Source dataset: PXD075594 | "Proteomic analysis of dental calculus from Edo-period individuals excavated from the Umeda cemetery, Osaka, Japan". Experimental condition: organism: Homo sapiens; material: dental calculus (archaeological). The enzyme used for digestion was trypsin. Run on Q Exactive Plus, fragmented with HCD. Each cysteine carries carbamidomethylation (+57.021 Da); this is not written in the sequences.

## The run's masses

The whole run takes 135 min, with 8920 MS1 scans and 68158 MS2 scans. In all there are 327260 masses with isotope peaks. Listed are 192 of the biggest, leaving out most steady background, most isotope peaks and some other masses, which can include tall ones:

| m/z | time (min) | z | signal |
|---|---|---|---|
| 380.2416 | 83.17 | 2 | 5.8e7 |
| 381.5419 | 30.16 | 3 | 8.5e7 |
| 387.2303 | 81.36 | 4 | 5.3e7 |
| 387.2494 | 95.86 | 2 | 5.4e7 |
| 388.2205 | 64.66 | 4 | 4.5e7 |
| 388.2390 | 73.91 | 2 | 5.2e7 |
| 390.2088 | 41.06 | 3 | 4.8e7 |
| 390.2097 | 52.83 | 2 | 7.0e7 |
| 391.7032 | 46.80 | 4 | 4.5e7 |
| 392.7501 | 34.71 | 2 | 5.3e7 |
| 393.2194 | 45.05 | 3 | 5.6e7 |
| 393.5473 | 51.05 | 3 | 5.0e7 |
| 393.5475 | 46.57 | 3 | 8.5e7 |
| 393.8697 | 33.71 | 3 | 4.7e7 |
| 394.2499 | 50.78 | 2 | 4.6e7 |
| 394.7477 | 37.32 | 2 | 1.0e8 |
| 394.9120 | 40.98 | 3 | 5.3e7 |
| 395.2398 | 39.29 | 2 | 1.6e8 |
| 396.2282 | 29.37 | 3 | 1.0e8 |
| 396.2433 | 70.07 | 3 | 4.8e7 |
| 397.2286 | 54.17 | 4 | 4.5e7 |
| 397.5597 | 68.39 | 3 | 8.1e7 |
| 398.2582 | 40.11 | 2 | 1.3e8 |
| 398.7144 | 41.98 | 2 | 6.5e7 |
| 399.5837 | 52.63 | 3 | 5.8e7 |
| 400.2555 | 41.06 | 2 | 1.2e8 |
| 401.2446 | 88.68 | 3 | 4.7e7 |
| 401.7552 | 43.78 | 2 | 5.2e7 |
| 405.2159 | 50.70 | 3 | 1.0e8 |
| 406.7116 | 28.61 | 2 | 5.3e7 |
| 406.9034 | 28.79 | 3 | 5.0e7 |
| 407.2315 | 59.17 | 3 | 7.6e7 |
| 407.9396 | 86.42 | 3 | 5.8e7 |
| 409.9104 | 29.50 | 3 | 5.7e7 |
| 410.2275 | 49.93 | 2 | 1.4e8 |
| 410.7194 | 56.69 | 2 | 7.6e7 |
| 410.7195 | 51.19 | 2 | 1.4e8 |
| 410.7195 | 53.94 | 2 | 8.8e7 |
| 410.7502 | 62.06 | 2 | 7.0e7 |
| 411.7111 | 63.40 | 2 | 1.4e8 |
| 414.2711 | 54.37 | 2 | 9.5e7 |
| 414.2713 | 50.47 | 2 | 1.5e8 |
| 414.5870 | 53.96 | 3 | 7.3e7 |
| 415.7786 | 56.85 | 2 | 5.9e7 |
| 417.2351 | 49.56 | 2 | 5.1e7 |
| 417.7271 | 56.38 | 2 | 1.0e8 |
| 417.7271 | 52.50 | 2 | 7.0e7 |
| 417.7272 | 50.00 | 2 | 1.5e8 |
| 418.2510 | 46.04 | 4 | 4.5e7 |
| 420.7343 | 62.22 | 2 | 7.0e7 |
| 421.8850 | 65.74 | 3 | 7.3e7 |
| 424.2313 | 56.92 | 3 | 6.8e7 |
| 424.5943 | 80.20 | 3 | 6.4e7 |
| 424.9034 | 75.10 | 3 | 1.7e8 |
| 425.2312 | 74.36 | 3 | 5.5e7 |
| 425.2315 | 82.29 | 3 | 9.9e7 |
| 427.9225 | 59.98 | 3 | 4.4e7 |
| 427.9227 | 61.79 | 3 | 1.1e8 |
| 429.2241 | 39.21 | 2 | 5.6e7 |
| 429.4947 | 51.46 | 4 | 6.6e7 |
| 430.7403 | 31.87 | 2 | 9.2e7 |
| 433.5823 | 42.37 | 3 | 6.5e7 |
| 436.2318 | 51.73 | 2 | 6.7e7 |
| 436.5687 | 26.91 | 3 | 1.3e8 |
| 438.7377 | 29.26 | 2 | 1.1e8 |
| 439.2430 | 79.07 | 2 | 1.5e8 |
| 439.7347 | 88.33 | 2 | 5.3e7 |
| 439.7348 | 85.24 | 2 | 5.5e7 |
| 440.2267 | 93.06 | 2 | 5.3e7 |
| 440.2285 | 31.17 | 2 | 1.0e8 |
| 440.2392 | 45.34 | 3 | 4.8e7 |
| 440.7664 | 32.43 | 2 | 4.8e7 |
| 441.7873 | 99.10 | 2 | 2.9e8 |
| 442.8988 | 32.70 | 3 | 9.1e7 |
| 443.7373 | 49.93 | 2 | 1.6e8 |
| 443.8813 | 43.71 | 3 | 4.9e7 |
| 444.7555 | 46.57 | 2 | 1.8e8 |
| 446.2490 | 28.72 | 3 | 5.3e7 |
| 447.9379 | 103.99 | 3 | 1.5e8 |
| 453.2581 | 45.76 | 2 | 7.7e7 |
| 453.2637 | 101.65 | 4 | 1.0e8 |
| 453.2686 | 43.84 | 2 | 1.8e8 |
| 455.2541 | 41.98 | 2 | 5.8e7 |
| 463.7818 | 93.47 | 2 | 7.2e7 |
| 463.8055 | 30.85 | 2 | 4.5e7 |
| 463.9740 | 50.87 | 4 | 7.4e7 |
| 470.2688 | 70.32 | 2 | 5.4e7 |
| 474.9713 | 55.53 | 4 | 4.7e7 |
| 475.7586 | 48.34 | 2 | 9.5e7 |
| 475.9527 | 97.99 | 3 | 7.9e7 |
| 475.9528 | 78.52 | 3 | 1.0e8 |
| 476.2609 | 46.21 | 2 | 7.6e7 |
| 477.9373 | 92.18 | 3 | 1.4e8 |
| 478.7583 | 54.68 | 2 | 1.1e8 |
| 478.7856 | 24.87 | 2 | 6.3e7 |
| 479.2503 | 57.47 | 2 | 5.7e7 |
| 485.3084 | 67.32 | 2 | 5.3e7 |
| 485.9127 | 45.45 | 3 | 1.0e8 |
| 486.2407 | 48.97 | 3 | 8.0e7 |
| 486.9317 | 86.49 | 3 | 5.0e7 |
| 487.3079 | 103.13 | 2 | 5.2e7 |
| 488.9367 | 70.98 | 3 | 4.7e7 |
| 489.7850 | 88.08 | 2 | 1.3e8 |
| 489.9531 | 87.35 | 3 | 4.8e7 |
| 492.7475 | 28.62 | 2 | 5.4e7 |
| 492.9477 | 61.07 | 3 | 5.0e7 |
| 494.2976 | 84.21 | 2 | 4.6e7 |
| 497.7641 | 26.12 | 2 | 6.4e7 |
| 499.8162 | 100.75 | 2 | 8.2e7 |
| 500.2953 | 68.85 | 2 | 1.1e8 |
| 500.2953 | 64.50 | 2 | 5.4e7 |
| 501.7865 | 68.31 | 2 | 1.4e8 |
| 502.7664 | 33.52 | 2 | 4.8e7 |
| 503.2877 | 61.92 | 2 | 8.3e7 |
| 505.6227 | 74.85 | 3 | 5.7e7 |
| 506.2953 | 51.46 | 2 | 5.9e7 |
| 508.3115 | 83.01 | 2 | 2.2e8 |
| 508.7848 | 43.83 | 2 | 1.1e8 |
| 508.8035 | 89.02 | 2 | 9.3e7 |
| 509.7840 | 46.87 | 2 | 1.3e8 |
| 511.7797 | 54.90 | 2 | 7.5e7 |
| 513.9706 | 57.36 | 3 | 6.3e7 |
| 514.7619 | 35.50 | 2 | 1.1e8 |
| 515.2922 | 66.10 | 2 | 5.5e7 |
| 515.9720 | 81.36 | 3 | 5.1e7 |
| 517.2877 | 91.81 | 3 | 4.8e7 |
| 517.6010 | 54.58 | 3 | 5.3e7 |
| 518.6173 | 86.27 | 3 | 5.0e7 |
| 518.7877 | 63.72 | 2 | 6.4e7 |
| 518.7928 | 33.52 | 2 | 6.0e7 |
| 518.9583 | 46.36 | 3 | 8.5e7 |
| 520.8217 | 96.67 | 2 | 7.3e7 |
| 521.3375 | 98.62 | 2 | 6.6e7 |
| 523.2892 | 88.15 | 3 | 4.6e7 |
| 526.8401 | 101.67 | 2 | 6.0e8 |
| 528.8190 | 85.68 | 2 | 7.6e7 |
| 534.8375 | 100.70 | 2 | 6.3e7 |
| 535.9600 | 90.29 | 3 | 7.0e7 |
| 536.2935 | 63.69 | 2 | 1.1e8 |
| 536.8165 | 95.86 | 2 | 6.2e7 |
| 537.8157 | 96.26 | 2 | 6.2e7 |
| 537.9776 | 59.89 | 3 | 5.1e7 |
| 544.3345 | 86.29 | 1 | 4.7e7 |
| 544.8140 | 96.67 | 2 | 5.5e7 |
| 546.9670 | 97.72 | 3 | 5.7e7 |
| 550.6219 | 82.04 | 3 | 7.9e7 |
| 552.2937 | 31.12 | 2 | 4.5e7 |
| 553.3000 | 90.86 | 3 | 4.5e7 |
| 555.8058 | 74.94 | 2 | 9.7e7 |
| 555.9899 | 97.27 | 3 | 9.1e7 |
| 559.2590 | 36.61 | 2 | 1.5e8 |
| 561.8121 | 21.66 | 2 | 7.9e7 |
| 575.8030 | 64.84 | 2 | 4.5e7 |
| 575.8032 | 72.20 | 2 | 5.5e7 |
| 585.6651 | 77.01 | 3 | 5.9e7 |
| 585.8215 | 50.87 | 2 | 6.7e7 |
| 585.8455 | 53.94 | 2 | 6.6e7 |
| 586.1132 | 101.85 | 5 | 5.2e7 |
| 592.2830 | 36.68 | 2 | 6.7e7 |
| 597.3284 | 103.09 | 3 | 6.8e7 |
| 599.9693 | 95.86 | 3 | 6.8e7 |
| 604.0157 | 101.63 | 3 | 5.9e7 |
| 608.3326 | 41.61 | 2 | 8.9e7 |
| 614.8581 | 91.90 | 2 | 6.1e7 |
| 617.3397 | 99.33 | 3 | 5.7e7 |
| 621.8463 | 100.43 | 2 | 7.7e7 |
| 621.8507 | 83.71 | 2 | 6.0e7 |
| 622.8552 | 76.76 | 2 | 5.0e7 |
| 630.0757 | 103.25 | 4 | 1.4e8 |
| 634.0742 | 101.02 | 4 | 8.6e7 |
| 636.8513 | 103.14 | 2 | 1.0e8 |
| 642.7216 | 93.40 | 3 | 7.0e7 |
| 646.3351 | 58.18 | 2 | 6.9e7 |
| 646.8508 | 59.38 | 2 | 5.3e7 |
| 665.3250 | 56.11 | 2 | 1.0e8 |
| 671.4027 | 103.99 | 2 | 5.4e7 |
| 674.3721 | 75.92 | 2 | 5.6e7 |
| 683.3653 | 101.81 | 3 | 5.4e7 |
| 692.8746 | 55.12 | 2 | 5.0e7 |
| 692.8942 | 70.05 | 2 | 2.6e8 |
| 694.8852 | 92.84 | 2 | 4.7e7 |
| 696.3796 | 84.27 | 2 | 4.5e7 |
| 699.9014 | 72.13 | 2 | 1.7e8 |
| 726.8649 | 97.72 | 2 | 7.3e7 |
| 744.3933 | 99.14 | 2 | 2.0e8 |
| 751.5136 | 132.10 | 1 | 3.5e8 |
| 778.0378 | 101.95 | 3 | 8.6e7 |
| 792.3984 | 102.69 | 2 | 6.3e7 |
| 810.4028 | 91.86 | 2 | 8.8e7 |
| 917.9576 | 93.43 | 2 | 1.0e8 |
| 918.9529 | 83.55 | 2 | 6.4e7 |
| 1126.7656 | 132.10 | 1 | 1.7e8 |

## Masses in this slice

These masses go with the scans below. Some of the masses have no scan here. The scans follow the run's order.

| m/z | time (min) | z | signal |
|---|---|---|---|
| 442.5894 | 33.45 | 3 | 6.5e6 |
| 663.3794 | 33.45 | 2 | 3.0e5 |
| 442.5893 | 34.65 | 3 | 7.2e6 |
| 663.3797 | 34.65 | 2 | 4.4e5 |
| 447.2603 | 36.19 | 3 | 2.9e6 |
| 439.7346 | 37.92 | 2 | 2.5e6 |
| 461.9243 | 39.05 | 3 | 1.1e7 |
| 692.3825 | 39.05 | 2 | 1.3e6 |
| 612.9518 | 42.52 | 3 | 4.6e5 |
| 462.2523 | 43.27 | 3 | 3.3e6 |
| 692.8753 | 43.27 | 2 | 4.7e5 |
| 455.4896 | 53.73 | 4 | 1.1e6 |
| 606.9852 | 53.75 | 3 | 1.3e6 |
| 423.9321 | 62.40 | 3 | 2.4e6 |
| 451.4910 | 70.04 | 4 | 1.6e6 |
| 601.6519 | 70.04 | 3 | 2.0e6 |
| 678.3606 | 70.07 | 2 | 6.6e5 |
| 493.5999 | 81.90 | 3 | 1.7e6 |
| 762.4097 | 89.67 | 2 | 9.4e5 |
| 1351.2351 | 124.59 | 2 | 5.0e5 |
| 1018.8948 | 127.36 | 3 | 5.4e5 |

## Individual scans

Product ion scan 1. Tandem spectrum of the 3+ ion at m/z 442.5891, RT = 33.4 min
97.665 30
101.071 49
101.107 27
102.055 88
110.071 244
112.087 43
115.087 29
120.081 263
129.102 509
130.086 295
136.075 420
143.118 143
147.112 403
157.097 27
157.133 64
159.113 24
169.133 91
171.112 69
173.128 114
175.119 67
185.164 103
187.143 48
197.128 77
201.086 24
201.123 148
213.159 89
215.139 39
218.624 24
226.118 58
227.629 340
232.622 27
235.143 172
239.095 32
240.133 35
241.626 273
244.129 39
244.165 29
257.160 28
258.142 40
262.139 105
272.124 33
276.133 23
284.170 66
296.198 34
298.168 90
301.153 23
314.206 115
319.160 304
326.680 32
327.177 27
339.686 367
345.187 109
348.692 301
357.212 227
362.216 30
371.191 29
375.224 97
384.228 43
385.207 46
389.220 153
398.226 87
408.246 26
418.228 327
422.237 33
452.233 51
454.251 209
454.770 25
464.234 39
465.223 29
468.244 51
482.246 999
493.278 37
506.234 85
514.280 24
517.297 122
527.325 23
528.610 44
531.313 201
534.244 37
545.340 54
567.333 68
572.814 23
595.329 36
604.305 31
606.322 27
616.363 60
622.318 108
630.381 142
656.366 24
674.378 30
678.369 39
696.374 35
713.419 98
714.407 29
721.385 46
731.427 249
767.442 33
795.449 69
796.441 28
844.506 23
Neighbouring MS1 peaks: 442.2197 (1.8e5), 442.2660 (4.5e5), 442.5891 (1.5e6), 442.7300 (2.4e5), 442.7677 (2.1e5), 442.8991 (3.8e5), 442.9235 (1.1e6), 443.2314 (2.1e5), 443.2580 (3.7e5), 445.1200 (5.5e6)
Rank 1: RTSHITVIVGDK
Confidence in the match: confident, 99%
Labelled peaks: imm K 101.107; imm H 110.071; imm R-NH3 112.087; y1-H2O 129.102; y1-NH3 130.086; y1 147.112; int(VG) 157.097; int(TV-CO) 173.128; int(VI-CO) 185.164; int(IT-CO) 187.143; int(IT-H2O) 197.128; int(TV) 201.123; int(VI) 213.159; int(IT) 215.139; b4-H2O 2+ 232.622; b4 2+ 241.626; y2-H2O 244.129; y2 262.139; int(VGD) 272.124; int(ITV-H2O) 296.198; b5 2+ 298.168; y3-H2O 301.153; int(ITV) 314.206; y3 319.160; b3-H2O 327.177; b6-H2O 2+ 339.686; b3 345.187; b6 2+ 348.692; y7-H2O 2+ 357.212; int(IVGD) 385.207; b7-H2O 2+ 389.220; b7 2+ 398.226; y4 418.228; a4 454.251; b8 2+ 454.770; b4-H2O 464.234; b4-NH3 465.223; b4 482.246; y5 531.313; a5 567.333; b5 595.329; y6 630.381; b6-H2O 678.369; b6 696.374; y7-H2O 713.419; y7-NH3 714.407; y7 731.427; b7 795.449; y8 844.506

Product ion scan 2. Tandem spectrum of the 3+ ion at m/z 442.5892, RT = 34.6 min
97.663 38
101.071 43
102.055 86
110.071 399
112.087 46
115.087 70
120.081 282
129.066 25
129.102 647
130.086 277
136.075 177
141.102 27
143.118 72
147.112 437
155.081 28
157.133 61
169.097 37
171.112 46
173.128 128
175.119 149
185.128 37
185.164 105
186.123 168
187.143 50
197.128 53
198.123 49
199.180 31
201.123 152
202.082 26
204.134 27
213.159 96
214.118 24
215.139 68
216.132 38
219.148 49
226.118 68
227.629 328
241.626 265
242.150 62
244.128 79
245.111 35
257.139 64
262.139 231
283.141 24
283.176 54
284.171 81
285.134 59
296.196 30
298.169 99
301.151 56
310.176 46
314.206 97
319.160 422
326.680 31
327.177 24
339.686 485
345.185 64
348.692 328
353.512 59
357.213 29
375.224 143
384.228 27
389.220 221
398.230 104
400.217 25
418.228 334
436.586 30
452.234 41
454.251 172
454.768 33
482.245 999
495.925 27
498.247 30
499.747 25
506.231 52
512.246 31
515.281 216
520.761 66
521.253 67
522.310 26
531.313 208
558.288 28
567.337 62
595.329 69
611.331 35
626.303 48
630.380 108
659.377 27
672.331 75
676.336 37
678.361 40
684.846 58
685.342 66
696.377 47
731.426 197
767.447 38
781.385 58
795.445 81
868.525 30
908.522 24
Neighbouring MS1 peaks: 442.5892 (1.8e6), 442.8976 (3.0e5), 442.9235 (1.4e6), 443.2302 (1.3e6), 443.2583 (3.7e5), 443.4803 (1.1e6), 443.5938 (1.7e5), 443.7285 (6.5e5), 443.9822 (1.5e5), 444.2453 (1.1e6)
Same precursor as scan 1. Shared peaks include scan 1's b8 2+, y1, y2, y3, y4, y5, y6 and y7.
Rank 1: RTSHITVIVGDK
Confidence in the match: confident, 99%
Labelled peaks: imm H 110.071; imm R-NH3 112.087; y1-H2O 129.102; y1-NH3 130.086; y1 147.112; int(TV-CO) 173.128; int(VI-CO) 185.164; int(IT-CO) 187.143; int(IT-H2O) 197.128; int(TV) 201.123; int(VI) 213.159; int(IT) 215.139; b4 2+ 241.626; y2-H2O 244.128; y2-NH3 245.111; y2 262.139; int(ITV-H2O) 296.196; b5 2+ 298.169; y3-H2O 301.151; int(ITV) 314.206; y3 319.160; b3-H2O 327.177; b6-H2O 2+ 339.686; b3 345.185; b6 2+ 348.692; y7-H2O 2+ 357.213; b7-H2O 2+ 389.220; b7 2+ 398.230; y4-H2O 400.217; y4 418.228; p-H2O 3+ 436.586; a4 454.251; b8 2+ 454.768; b4 482.245; y5 531.313; a5 567.337; b5 595.329; y6 630.380; b6-H2O 678.361; b6 696.377; y7 731.426; a7 767.447; b7 795.445; b8 908.522

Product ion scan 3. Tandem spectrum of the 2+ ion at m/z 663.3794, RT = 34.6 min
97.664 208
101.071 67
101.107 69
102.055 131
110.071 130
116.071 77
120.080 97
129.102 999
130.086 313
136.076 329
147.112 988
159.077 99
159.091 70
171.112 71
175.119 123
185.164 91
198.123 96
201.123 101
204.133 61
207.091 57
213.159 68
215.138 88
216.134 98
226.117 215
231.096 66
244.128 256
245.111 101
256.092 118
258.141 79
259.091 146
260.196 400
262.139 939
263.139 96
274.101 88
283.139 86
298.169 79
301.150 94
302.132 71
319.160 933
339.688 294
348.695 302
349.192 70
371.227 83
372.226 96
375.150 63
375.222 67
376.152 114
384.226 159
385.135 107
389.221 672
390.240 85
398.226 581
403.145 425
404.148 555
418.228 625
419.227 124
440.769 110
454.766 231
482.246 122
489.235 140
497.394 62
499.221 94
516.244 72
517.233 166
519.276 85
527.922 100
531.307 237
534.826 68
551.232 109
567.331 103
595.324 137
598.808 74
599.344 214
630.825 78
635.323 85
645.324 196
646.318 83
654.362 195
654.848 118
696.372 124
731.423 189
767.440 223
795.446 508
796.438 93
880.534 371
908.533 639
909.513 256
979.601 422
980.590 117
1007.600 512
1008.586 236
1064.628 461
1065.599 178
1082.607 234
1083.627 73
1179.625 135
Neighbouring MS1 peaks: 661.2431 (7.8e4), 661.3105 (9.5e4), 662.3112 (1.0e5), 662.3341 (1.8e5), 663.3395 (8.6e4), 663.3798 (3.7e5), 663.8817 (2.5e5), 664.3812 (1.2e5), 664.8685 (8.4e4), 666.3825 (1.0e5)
The same neutral mass as scan 1, at another charge. The peaks in common include scan 1's b7 2+, b8 2+, y1, y2, y3, y4, y5 and y7.
Rank 1: RTSHITVIVGDK
Confidence in the match: confident, 99%
Labelled peaks: imm K 101.107; imm H 110.071; y1-H2O 129.102; y1-NH3 130.086; y1 147.112; int(VI-CO) 185.164; int(TV) 201.123; int(VI) 213.159; int(IT) 215.138; y2-H2O 244.128; y2-NH3 245.111; y2 262.139; y3-H2O 301.150; y3-NH3 302.132; y3 319.160; b6-H2O 2+ 339.688; b6 2+ 348.695; b7-H2O 2+ 389.221; b7 2+ 398.226; y4 418.228; b8 2+ 454.766; b4 482.246; y5 531.307; a5 567.331; b5 595.324; b6 696.372; y7 731.423; b7 795.446; a8 880.534; b8 908.533; a9 979.601; b9 1007.600; b10 1064.628; b11 1179.625

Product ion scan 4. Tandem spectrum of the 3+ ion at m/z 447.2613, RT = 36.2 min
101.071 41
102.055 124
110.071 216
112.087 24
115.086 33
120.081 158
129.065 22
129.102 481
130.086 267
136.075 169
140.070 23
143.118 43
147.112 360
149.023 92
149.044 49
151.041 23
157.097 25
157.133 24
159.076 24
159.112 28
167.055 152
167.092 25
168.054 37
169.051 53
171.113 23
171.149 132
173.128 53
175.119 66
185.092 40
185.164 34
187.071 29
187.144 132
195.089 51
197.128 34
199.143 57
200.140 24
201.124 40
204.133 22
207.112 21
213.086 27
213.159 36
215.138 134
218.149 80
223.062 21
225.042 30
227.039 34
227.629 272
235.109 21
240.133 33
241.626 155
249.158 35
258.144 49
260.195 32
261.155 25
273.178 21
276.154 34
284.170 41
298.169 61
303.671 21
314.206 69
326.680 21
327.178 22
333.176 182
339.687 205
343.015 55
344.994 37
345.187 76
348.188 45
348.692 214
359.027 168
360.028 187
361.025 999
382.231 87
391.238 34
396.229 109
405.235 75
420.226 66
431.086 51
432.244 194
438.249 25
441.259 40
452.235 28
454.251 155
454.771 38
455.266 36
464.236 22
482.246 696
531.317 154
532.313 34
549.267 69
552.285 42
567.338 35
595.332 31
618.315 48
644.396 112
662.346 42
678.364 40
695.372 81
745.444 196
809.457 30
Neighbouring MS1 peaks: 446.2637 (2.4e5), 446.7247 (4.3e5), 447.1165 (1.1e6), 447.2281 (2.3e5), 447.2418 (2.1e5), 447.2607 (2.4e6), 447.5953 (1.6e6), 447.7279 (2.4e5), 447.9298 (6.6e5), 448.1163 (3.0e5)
Rank 1: not identified

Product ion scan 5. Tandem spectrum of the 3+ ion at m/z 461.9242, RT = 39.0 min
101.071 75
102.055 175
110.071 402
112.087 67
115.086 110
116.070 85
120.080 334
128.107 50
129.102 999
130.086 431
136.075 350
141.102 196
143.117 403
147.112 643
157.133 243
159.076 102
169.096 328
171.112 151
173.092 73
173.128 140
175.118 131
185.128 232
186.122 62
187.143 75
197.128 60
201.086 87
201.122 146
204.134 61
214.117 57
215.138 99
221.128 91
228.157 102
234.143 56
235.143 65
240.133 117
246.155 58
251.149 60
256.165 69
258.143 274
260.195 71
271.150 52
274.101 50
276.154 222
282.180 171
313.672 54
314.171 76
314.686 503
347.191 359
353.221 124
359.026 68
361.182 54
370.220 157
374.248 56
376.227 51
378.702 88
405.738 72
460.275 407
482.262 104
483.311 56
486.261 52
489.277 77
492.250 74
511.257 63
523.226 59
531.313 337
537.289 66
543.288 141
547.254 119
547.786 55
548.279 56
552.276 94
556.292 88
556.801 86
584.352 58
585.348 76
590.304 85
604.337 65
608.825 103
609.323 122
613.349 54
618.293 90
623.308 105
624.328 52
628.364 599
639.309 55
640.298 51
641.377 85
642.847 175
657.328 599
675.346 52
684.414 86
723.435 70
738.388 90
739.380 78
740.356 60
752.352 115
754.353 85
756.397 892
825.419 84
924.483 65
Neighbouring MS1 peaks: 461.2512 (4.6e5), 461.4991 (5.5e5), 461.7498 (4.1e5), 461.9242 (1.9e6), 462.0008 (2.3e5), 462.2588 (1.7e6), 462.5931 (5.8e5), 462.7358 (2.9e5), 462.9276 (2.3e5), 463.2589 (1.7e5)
Rank 1: VNRLTGDPALAEK
Confidence in the match: confident, 99%
Labelled peaks: imm E 102.055; imm R-NH3 112.087; y1-H2O 129.102; y1-NH3 130.086; y1 147.112; a2 186.122; b2 214.117; int(ALA) 256.165; y2-H2O 258.143; int(TGD) 274.101; y2 276.154; int(PAL) 282.180; int(LAE) 314.171; y6 2+ 314.686; y3 347.191; b3 370.220; b7 2+ 378.702; y4 460.275; int(PALAE) 482.262; y5 531.313; b5 584.352; y6 628.364; b6 641.377; y12 2+ 642.847; b7-H2O 738.388; b7 756.397; b9 924.483

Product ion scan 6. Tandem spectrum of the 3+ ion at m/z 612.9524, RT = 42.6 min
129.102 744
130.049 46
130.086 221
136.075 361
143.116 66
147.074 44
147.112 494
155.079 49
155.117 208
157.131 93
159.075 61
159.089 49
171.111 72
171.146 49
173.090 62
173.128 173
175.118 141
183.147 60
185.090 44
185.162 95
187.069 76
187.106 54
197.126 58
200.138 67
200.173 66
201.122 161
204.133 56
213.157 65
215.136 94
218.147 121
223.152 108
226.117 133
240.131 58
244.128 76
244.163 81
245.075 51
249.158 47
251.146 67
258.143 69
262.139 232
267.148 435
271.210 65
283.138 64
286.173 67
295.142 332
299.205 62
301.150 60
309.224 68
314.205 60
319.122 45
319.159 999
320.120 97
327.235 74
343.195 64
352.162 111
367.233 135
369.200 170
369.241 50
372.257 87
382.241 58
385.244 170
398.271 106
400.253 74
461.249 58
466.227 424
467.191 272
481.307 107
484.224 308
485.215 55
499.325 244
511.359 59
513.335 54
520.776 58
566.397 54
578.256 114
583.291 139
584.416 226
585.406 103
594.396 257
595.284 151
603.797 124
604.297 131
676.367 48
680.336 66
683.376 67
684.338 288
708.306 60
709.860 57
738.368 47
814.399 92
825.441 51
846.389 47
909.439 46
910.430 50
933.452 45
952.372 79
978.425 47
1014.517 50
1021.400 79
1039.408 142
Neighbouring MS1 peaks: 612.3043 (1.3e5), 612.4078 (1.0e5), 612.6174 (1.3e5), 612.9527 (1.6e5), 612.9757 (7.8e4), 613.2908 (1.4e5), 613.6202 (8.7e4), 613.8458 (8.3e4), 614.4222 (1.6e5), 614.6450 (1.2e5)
Rank 1: KDVSYDEDSITVDGHR isolated at M+1
Confidence in the match: confident, 99%
Labelled peaks: imm Y 136.075; y1 175.118; b2-H2O 226.117; b2 244.128; b3 343.195; y3 369.200; y4-NH3 467.191; y4 484.224; y5 583.291; y6 684.338; b6 708.306; b8 952.372; b9-H2O 1021.400; b9 1039.408

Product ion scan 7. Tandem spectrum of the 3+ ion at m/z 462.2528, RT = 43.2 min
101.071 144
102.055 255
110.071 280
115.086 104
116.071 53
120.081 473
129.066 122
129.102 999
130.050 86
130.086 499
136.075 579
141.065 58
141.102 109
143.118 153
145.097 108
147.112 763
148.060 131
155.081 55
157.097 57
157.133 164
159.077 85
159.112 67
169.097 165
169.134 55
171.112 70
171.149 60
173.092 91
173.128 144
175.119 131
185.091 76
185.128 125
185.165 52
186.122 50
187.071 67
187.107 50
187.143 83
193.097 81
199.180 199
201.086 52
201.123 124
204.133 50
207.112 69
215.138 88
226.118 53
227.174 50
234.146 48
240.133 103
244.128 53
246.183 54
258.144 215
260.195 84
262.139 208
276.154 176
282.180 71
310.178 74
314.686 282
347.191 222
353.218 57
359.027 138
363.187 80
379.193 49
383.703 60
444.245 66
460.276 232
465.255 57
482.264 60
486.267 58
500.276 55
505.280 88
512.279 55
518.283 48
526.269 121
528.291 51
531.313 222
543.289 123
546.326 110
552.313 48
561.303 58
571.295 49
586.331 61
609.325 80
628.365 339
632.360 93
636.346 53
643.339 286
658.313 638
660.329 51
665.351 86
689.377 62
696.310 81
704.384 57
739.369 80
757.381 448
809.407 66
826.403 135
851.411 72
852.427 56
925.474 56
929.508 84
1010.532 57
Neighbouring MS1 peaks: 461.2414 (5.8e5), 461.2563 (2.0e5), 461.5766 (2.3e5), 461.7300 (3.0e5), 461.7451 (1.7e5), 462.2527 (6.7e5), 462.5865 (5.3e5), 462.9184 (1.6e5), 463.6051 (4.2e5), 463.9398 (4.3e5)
Relative to scan 5, the neutral mass is about 0.99 Da heavier. The peaks in common include that scan's y1, y2, y3, y4, y5, y6 and y6 2+. Shifted by that mass, divided by the ion's charge: scan 5's b7 to 757.381, b7 2+ to 379.193, b9 to 925.474, y12 2+ to 643.339.
Rank 1: VN[+0.9840]RLTGDPALAEK
Confidence in the match: probable, 90%
Labelled peaks: imm E 102.055; y1-H2O 129.102; y1-NH3 130.086; y1 147.112; a2 187.107; y2-H2O 258.144; y2 276.154; int(PAL) 282.180; y6 2+ 314.686; y3 347.191; int(PALA) 353.218; b7 2+ 379.193; y4 460.276; int(N[+0.9840]RLT) 486.267; y5 531.313; y6 628.365; y12 2+ 643.339; b7-H2O 739.369; b7 757.381; b9 925.474

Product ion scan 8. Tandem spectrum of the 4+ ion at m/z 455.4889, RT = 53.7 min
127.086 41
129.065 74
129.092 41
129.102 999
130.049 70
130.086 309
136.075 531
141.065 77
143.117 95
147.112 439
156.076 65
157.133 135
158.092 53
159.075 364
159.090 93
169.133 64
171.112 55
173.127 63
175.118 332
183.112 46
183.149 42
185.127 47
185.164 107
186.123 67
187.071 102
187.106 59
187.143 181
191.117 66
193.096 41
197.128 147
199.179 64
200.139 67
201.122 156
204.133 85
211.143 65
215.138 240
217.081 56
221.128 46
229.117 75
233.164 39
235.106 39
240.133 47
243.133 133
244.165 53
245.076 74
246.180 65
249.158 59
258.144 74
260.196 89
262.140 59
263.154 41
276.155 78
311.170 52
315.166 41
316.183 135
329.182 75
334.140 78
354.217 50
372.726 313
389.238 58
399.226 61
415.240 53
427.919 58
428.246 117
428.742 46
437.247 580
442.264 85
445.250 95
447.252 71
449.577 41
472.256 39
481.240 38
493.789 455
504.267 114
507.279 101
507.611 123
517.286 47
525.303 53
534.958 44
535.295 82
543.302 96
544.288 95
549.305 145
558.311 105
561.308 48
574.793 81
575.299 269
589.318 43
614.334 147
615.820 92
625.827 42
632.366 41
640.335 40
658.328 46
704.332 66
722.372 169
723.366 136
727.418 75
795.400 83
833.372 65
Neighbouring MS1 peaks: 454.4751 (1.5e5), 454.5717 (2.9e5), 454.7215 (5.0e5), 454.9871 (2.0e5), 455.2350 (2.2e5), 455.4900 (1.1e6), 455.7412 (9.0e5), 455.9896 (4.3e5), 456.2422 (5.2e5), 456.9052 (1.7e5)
Rank 1: AKEIM[+15.9949]DELEIAQTRR
Confidence in the match: confident, 99%
Labelled peaks: y1-NH3 158.092; y1 175.118; b2-NH3 183.112; b2 200.139; b3-H2O 311.170; y5 2+ 316.183; b3 329.182; y6 2+ 372.726; y3-NH3 415.240; y7-H2O 2+ 428.246; y7 2+ 437.247; b4 442.264; y8 2+ 493.789; b5-CH4SO 525.303; y4-NH3 543.302; y9-H2O 2+ 549.305; y9 2+ 558.311; y5-NH3 614.334; y10 2+ 615.820; b6 704.332; y6-NH3 727.418; b7 833.372

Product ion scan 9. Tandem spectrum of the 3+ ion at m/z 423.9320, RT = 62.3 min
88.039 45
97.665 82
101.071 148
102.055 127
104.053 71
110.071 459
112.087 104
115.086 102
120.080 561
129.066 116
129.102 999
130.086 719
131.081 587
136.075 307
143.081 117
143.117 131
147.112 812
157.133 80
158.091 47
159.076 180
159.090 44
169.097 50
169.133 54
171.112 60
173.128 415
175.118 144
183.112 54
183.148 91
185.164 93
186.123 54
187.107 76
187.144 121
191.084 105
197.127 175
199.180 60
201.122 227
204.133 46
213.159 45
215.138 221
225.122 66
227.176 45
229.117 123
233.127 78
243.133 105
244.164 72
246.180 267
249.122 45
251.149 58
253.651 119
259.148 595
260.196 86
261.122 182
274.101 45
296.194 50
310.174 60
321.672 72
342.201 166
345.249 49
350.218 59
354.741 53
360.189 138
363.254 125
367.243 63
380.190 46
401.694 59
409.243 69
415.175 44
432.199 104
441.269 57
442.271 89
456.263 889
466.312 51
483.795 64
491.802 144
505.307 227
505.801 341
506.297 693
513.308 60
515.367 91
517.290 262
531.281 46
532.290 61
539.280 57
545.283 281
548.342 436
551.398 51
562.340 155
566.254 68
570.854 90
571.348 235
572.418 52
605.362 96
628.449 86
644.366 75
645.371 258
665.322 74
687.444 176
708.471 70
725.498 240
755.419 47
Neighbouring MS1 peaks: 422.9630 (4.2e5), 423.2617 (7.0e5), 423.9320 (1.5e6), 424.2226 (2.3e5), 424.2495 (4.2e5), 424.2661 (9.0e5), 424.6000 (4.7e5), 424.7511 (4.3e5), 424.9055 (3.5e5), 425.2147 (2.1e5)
Rank 1: SMRGLPIRVIK
Confidence in the match: confident, 99%
Labelled peaks: imm M 104.053; imm R-NH3 112.087; y1-H2O 129.102; y1-NH3 130.086; y1 147.112; a2 191.084; y2 260.196; b6 2+ 321.672; y6-NH3 2+ 354.741; y6 2+ 363.254; int(PIR) 367.243; b4-NH3 415.175; b4 432.199; b8 2+ 456.263; int(PIRV) 466.312; b9 2+ 505.801; y4 515.367; a5 517.290; b5 545.283; b10 2+ 562.340; y5 628.449; y6-NH3 708.471; y6 725.498; b7 755.419

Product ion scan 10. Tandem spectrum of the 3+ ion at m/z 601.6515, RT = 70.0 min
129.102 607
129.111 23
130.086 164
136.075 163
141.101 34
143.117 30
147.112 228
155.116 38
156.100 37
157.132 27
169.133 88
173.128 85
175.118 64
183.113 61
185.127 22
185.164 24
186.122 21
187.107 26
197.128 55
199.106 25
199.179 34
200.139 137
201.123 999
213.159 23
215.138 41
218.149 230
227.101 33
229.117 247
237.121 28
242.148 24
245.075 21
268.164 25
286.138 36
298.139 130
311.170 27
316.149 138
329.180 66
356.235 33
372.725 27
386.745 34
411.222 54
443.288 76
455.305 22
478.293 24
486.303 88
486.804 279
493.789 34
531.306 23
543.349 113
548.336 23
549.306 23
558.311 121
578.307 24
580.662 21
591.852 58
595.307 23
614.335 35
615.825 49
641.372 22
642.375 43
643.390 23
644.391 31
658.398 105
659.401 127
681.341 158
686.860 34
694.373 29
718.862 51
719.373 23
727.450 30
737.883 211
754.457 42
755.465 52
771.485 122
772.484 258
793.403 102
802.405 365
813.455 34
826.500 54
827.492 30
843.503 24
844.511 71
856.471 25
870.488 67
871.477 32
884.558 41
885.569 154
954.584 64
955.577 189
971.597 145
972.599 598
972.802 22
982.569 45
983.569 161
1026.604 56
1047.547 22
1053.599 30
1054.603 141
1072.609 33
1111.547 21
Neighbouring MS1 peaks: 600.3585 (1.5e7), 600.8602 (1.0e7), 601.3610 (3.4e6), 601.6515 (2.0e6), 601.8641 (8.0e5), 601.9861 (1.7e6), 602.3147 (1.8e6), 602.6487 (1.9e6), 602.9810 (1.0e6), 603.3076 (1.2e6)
Against scan 8, this peptide measures about 15.99 Da lighter. Recurring here: scan 8's b2, b3, y1, y6 2+, y8 2+, y9 2+ and y10 2+.
Rank 1: AKEIMDELEIAQTRR
Confidence in the match: confident, 99%
Labelled peaks: y1 175.118; b2-NH3 183.113; b2 200.139; b3-H2O 311.170; b3 329.180; y6 2+ 372.725; y8 2+ 493.789; y9-H2O 2+ 549.306; y9 2+ 558.311; y5-NH3 614.335; y10 2+ 615.825; y11 2+ 681.341; y12 2+ 737.883; y13-H2O 2+ 793.403; y13 2+ 802.405

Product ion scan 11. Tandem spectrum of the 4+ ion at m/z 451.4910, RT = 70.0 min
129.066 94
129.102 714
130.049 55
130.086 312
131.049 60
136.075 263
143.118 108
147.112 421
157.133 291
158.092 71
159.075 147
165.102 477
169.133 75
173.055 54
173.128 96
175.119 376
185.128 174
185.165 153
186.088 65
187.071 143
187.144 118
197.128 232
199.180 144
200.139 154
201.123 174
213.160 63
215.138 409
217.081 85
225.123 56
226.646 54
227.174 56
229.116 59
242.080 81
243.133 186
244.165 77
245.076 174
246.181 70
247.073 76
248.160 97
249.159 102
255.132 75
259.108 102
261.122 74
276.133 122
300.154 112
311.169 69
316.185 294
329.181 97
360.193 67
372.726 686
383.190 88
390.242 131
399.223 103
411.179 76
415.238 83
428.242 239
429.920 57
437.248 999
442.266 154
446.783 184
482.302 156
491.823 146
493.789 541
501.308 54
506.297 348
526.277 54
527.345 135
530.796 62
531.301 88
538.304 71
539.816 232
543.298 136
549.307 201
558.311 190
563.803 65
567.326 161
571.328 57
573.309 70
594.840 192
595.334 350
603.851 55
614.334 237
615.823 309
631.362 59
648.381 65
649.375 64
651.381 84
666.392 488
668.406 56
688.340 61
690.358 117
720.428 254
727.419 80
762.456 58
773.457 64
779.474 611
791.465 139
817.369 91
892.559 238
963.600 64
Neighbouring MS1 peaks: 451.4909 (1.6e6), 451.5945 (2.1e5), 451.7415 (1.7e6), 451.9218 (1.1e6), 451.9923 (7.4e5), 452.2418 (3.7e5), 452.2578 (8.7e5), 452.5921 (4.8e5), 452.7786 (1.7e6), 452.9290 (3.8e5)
The same neutral mass as scan 10, at another charge and at about the same time. Shared peaks include that scan's b2, b3, y1, y6 2+, y8 2+, y9 2+ and y10 2+.
Rank 1: AKEIMDELEIAQTRR
Confidence in the match: confident, 99%
Labelled peaks: y1-NH3 158.092; y1 175.119; b2 200.139; b3-H2O 311.169; y5 2+ 316.185; b3 329.181; y6 2+ 372.726; y3-NH3 415.238; y7-H2O 2+ 428.242; y7 2+ 437.248; b4 442.266; y8 2+ 493.789; y4-NH3 543.298; y9-H2O 2+ 549.307; y9 2+ 558.311; b5 573.309; y5-NH3 614.334; y10 2+ 615.823; y5 631.362; y6-NH3 727.419; b7 817.369

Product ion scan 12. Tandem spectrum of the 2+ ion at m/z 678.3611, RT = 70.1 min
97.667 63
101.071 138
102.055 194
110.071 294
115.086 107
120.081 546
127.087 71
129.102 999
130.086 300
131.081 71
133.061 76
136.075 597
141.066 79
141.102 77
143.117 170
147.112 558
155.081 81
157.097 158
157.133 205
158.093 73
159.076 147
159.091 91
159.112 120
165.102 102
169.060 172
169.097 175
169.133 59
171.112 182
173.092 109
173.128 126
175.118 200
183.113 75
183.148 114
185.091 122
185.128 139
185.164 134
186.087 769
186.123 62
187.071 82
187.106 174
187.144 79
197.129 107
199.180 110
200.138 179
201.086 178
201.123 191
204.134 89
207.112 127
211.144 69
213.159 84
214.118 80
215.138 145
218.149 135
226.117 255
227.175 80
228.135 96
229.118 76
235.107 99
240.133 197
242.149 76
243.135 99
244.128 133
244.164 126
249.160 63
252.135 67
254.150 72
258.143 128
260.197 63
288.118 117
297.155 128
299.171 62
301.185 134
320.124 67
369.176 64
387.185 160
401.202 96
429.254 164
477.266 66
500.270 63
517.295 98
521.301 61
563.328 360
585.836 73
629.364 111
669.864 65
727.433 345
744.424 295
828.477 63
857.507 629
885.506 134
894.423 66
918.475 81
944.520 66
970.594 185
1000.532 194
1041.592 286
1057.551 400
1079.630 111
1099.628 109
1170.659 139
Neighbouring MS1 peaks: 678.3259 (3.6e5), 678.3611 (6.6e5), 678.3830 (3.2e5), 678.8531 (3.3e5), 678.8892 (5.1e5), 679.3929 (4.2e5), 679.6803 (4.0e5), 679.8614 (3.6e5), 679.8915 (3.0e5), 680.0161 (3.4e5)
Rank 1: ANIGDGTPLGLEAK
Confidence in the match: confident, 99%
Labelled peaks: imm E 102.055; y1-H2O 129.102; y1-NH3 130.086; y1 147.112; a2 158.093; b2-NH3 169.060; b2 186.087; y2-H2O 200.138; y2-NH3 201.123; y2 218.149; b3 299.171; y5-NH3 500.270; y5 517.295; y7 727.433; y8 828.477; y9 885.506; y10 1000.532; y11 1057.551

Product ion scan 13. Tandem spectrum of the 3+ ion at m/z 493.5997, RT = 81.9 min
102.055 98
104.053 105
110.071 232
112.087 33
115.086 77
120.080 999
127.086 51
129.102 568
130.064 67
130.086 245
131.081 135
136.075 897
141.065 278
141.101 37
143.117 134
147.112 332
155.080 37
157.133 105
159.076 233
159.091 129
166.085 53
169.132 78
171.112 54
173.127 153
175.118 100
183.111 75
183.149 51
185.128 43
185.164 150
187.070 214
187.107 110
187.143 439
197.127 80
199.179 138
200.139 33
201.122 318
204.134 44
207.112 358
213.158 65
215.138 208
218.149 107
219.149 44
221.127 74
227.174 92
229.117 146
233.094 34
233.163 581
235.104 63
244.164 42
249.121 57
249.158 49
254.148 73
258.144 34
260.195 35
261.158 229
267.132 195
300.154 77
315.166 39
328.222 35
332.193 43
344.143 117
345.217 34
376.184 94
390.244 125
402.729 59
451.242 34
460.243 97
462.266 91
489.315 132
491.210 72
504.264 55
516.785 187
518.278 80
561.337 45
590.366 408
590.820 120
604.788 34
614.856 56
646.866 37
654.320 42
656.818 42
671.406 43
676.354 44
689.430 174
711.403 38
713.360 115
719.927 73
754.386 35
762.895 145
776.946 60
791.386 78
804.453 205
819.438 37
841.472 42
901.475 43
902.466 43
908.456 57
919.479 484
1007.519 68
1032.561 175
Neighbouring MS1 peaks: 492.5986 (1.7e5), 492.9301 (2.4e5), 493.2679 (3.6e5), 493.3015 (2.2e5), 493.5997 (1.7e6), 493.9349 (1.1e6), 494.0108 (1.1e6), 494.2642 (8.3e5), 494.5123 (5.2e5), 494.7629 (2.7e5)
Rank 1: ADIFLDDVTVSRK
Confidence in the match: confident, 99%
Labelled peaks: imm R-NH3 112.087; imm F 120.080; y1-H2O 129.102; y1-NH3 130.086; y1 147.112; a2 159.076; b2 187.070; b3 300.154; int(LDD) 344.143; y6 2+ 345.217; int(DIF) 376.184; y3 390.244; y7 2+ 402.729; y8-H2O 2+ 451.242; y8 2+ 460.243; y4 489.315; int(FLDD) 491.210; y9 2+ 516.785; y11 2+ 646.866; y6 689.430; y7 804.453; y8-H2O 901.475; y8 919.479; y9 1032.561

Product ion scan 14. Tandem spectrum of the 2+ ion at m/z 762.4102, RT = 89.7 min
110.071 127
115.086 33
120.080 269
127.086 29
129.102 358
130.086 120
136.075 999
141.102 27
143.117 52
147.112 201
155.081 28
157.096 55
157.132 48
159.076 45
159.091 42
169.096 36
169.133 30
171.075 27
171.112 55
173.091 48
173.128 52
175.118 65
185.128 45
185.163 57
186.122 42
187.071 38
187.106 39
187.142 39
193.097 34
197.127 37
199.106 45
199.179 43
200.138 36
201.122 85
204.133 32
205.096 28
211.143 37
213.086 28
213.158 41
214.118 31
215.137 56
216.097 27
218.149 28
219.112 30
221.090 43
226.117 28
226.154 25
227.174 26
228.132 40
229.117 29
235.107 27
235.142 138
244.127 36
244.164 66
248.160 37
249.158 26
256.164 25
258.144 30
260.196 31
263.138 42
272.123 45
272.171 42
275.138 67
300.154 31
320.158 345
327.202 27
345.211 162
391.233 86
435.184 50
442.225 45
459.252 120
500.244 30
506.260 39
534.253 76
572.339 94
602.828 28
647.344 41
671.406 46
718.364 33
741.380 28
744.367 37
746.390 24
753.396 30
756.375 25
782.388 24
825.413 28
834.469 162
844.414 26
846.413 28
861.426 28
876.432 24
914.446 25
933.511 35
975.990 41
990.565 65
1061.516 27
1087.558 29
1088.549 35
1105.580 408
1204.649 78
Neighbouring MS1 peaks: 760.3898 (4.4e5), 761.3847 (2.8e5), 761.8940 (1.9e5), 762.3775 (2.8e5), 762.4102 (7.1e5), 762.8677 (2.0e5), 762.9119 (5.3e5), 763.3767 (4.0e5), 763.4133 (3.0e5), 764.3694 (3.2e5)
Rank 1: VGYVN[+0.9840]GVYVLNPTK
Confidence in the match: confident, 99%
Labelled peaks: a2 129.102; y1-NH3 130.086; imm Y 136.075; y1 147.112; b2 157.096; int(PT-CO) 171.112; int(VL-CO) 185.163; int(GY-CO) 193.097; int(PT) 199.106; int(LN-CO) 200.138; int(VL) 213.158; int(GY) 221.090; int(LN) 228.132; int(YV-CO) 235.142; y2 248.160; int(YV) 263.138; int(VN[+0.9840]G) 272.123; b3 320.158; y3-H2O 327.202; y3 345.211; int(GYVN[+0.9840]) 435.184; y4-NH3 442.225; y4 459.252; a5 506.260; b5 534.253; y5 572.339; y11 2+ 602.828; y6 671.406; p-H2O 2+ 753.396; y7 834.469; y9 990.565; y10-NH3 1088.549; y10 1105.580; y11 1204.649

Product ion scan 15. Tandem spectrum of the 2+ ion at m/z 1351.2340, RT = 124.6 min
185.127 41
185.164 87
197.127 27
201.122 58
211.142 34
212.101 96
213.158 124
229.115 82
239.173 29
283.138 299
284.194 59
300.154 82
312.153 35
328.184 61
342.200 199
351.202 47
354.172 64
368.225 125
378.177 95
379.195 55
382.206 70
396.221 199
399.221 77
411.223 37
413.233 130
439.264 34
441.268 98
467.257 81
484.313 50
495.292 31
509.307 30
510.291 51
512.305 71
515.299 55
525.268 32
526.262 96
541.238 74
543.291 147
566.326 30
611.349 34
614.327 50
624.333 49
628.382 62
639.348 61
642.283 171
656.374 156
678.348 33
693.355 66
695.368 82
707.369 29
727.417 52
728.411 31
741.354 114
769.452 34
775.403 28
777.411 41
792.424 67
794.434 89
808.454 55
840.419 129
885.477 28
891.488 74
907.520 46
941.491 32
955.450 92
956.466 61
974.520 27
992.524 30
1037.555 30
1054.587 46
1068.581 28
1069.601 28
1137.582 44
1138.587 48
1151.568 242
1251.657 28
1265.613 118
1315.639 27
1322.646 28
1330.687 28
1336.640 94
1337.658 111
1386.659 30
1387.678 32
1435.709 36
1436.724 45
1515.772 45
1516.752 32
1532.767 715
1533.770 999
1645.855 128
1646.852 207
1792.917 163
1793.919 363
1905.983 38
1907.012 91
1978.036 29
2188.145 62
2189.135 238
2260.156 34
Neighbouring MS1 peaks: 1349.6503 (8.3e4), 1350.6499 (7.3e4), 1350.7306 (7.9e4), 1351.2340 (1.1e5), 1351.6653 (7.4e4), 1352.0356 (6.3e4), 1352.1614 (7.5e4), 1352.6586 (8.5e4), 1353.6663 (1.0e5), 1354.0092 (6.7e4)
Rank 1: LVEVAPNAIFVLVANPVDVVTYCAK
Confidence in the match: confident, 99%
Labelled peaks: a2 185.164; y2-NH3 201.122; b2 213.158; int(APN) 283.138; int(LVA) 284.194; int(EVA) 300.154; int(PVD) 312.153; int(VEV) 328.184; b3 342.200; int(APNA) 354.172; y3 378.177; int(VAPN) 382.206; int(PNAI) 396.221; int(VEVA) 399.221; int(PVDV) 411.223; int(VDVV) 413.233; b4 441.268; a5 484.313; int(PVDVV) 510.291; b5 512.305; y4 541.238; int(PNAIF) 543.291; y5 642.283; y6 741.354; b8-NH3 777.411; b8 794.434; y7 840.419; b9 907.520; y8 955.450; b10-NH3 1037.555; b10 1054.587; y10 1151.568; y11 1265.613; y12 1336.640; y13 1435.709; y13 isotope 1436.724

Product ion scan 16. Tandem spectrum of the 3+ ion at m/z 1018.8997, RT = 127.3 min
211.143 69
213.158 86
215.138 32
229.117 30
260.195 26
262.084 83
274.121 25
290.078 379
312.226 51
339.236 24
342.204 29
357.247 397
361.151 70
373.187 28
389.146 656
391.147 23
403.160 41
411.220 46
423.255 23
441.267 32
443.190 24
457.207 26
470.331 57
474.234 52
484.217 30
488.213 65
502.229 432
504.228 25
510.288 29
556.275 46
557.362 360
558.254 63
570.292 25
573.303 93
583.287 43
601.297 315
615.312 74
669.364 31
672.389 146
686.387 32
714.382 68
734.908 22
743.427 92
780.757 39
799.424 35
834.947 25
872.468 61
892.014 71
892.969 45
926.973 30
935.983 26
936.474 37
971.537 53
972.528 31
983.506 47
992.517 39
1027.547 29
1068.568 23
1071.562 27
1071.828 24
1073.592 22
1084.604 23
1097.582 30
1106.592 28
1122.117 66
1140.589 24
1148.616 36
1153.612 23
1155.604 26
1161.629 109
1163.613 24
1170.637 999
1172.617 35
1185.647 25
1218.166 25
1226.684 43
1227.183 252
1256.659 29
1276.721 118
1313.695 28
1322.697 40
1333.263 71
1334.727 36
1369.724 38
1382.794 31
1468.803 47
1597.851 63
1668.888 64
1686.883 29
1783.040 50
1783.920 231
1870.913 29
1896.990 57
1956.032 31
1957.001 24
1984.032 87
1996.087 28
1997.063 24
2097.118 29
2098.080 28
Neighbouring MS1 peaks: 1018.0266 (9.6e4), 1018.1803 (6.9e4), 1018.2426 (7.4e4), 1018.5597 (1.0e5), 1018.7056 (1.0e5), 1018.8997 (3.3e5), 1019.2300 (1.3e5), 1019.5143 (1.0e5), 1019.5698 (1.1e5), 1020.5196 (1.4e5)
Rank 1: EAANMKLVTGLAGLLKDAEP[+15.9949]GSDAQLIIAK isolated at M+1
Confidence in the match: unlikely, 25%
Other contenders: EAANM[+15.9949]KLVTGLAGLLKDAEPGSDAQLIIAK isolated at M+1, unlikely, 20%; IIACLSLITNNMVGAITGGLPELASRLTR, unlikely, 20%; something else, unlikely, 35%
Labelled peaks under the best match: b23-H2O 2+ 1140.589; b13 1256.659; y26 2+ 1334.727; b14 1369.724; y27-H2O 2+ 1382.794

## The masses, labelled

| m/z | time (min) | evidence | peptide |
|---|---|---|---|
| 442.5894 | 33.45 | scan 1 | RTSHITVIVGDK |
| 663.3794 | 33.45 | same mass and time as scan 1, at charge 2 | RTSHITVIVGDK |
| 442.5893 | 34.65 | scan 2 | RTSHITVIVGDK |
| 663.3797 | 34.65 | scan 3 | RTSHITVIVGDK |
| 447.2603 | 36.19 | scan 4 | unknown |
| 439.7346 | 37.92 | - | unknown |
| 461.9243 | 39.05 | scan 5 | VNRLTGDPALAEK |
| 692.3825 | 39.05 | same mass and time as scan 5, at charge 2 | VNRLTGDPALAEK |
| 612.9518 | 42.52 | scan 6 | KDVSYDEDSITVDGHR isolated at M+1 |
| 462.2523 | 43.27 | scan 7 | VN[+0.9840]RLTGDPALAEK |
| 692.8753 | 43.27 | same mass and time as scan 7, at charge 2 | VN[+0.9840]RLTGDPALAEK |
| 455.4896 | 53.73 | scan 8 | AKEIM[+15.9949]DELEIAQTRR |
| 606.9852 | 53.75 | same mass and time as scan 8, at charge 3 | AKEIM[+15.9949]DELEIAQTRR |
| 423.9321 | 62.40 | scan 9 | SMRGLPIRVIK |
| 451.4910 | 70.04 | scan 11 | AKEIMDELEIAQTRR |
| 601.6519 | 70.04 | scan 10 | AKEIMDELEIAQTRR |
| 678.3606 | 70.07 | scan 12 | ANIGDGTPLGLEAK |
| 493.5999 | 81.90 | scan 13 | ADIFLDDVTVSRK |
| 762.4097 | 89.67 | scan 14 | VGYVN[+0.9840]GVYVLNPTK |
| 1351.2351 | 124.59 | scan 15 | LVEVAPNAIFVLVANPVDVVTYCAK |
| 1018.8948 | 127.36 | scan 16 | EAANMKLVTGLAGLLKDAEP[+15.9949]GSDAQLIIAK isolated at M+1 (only a guess) |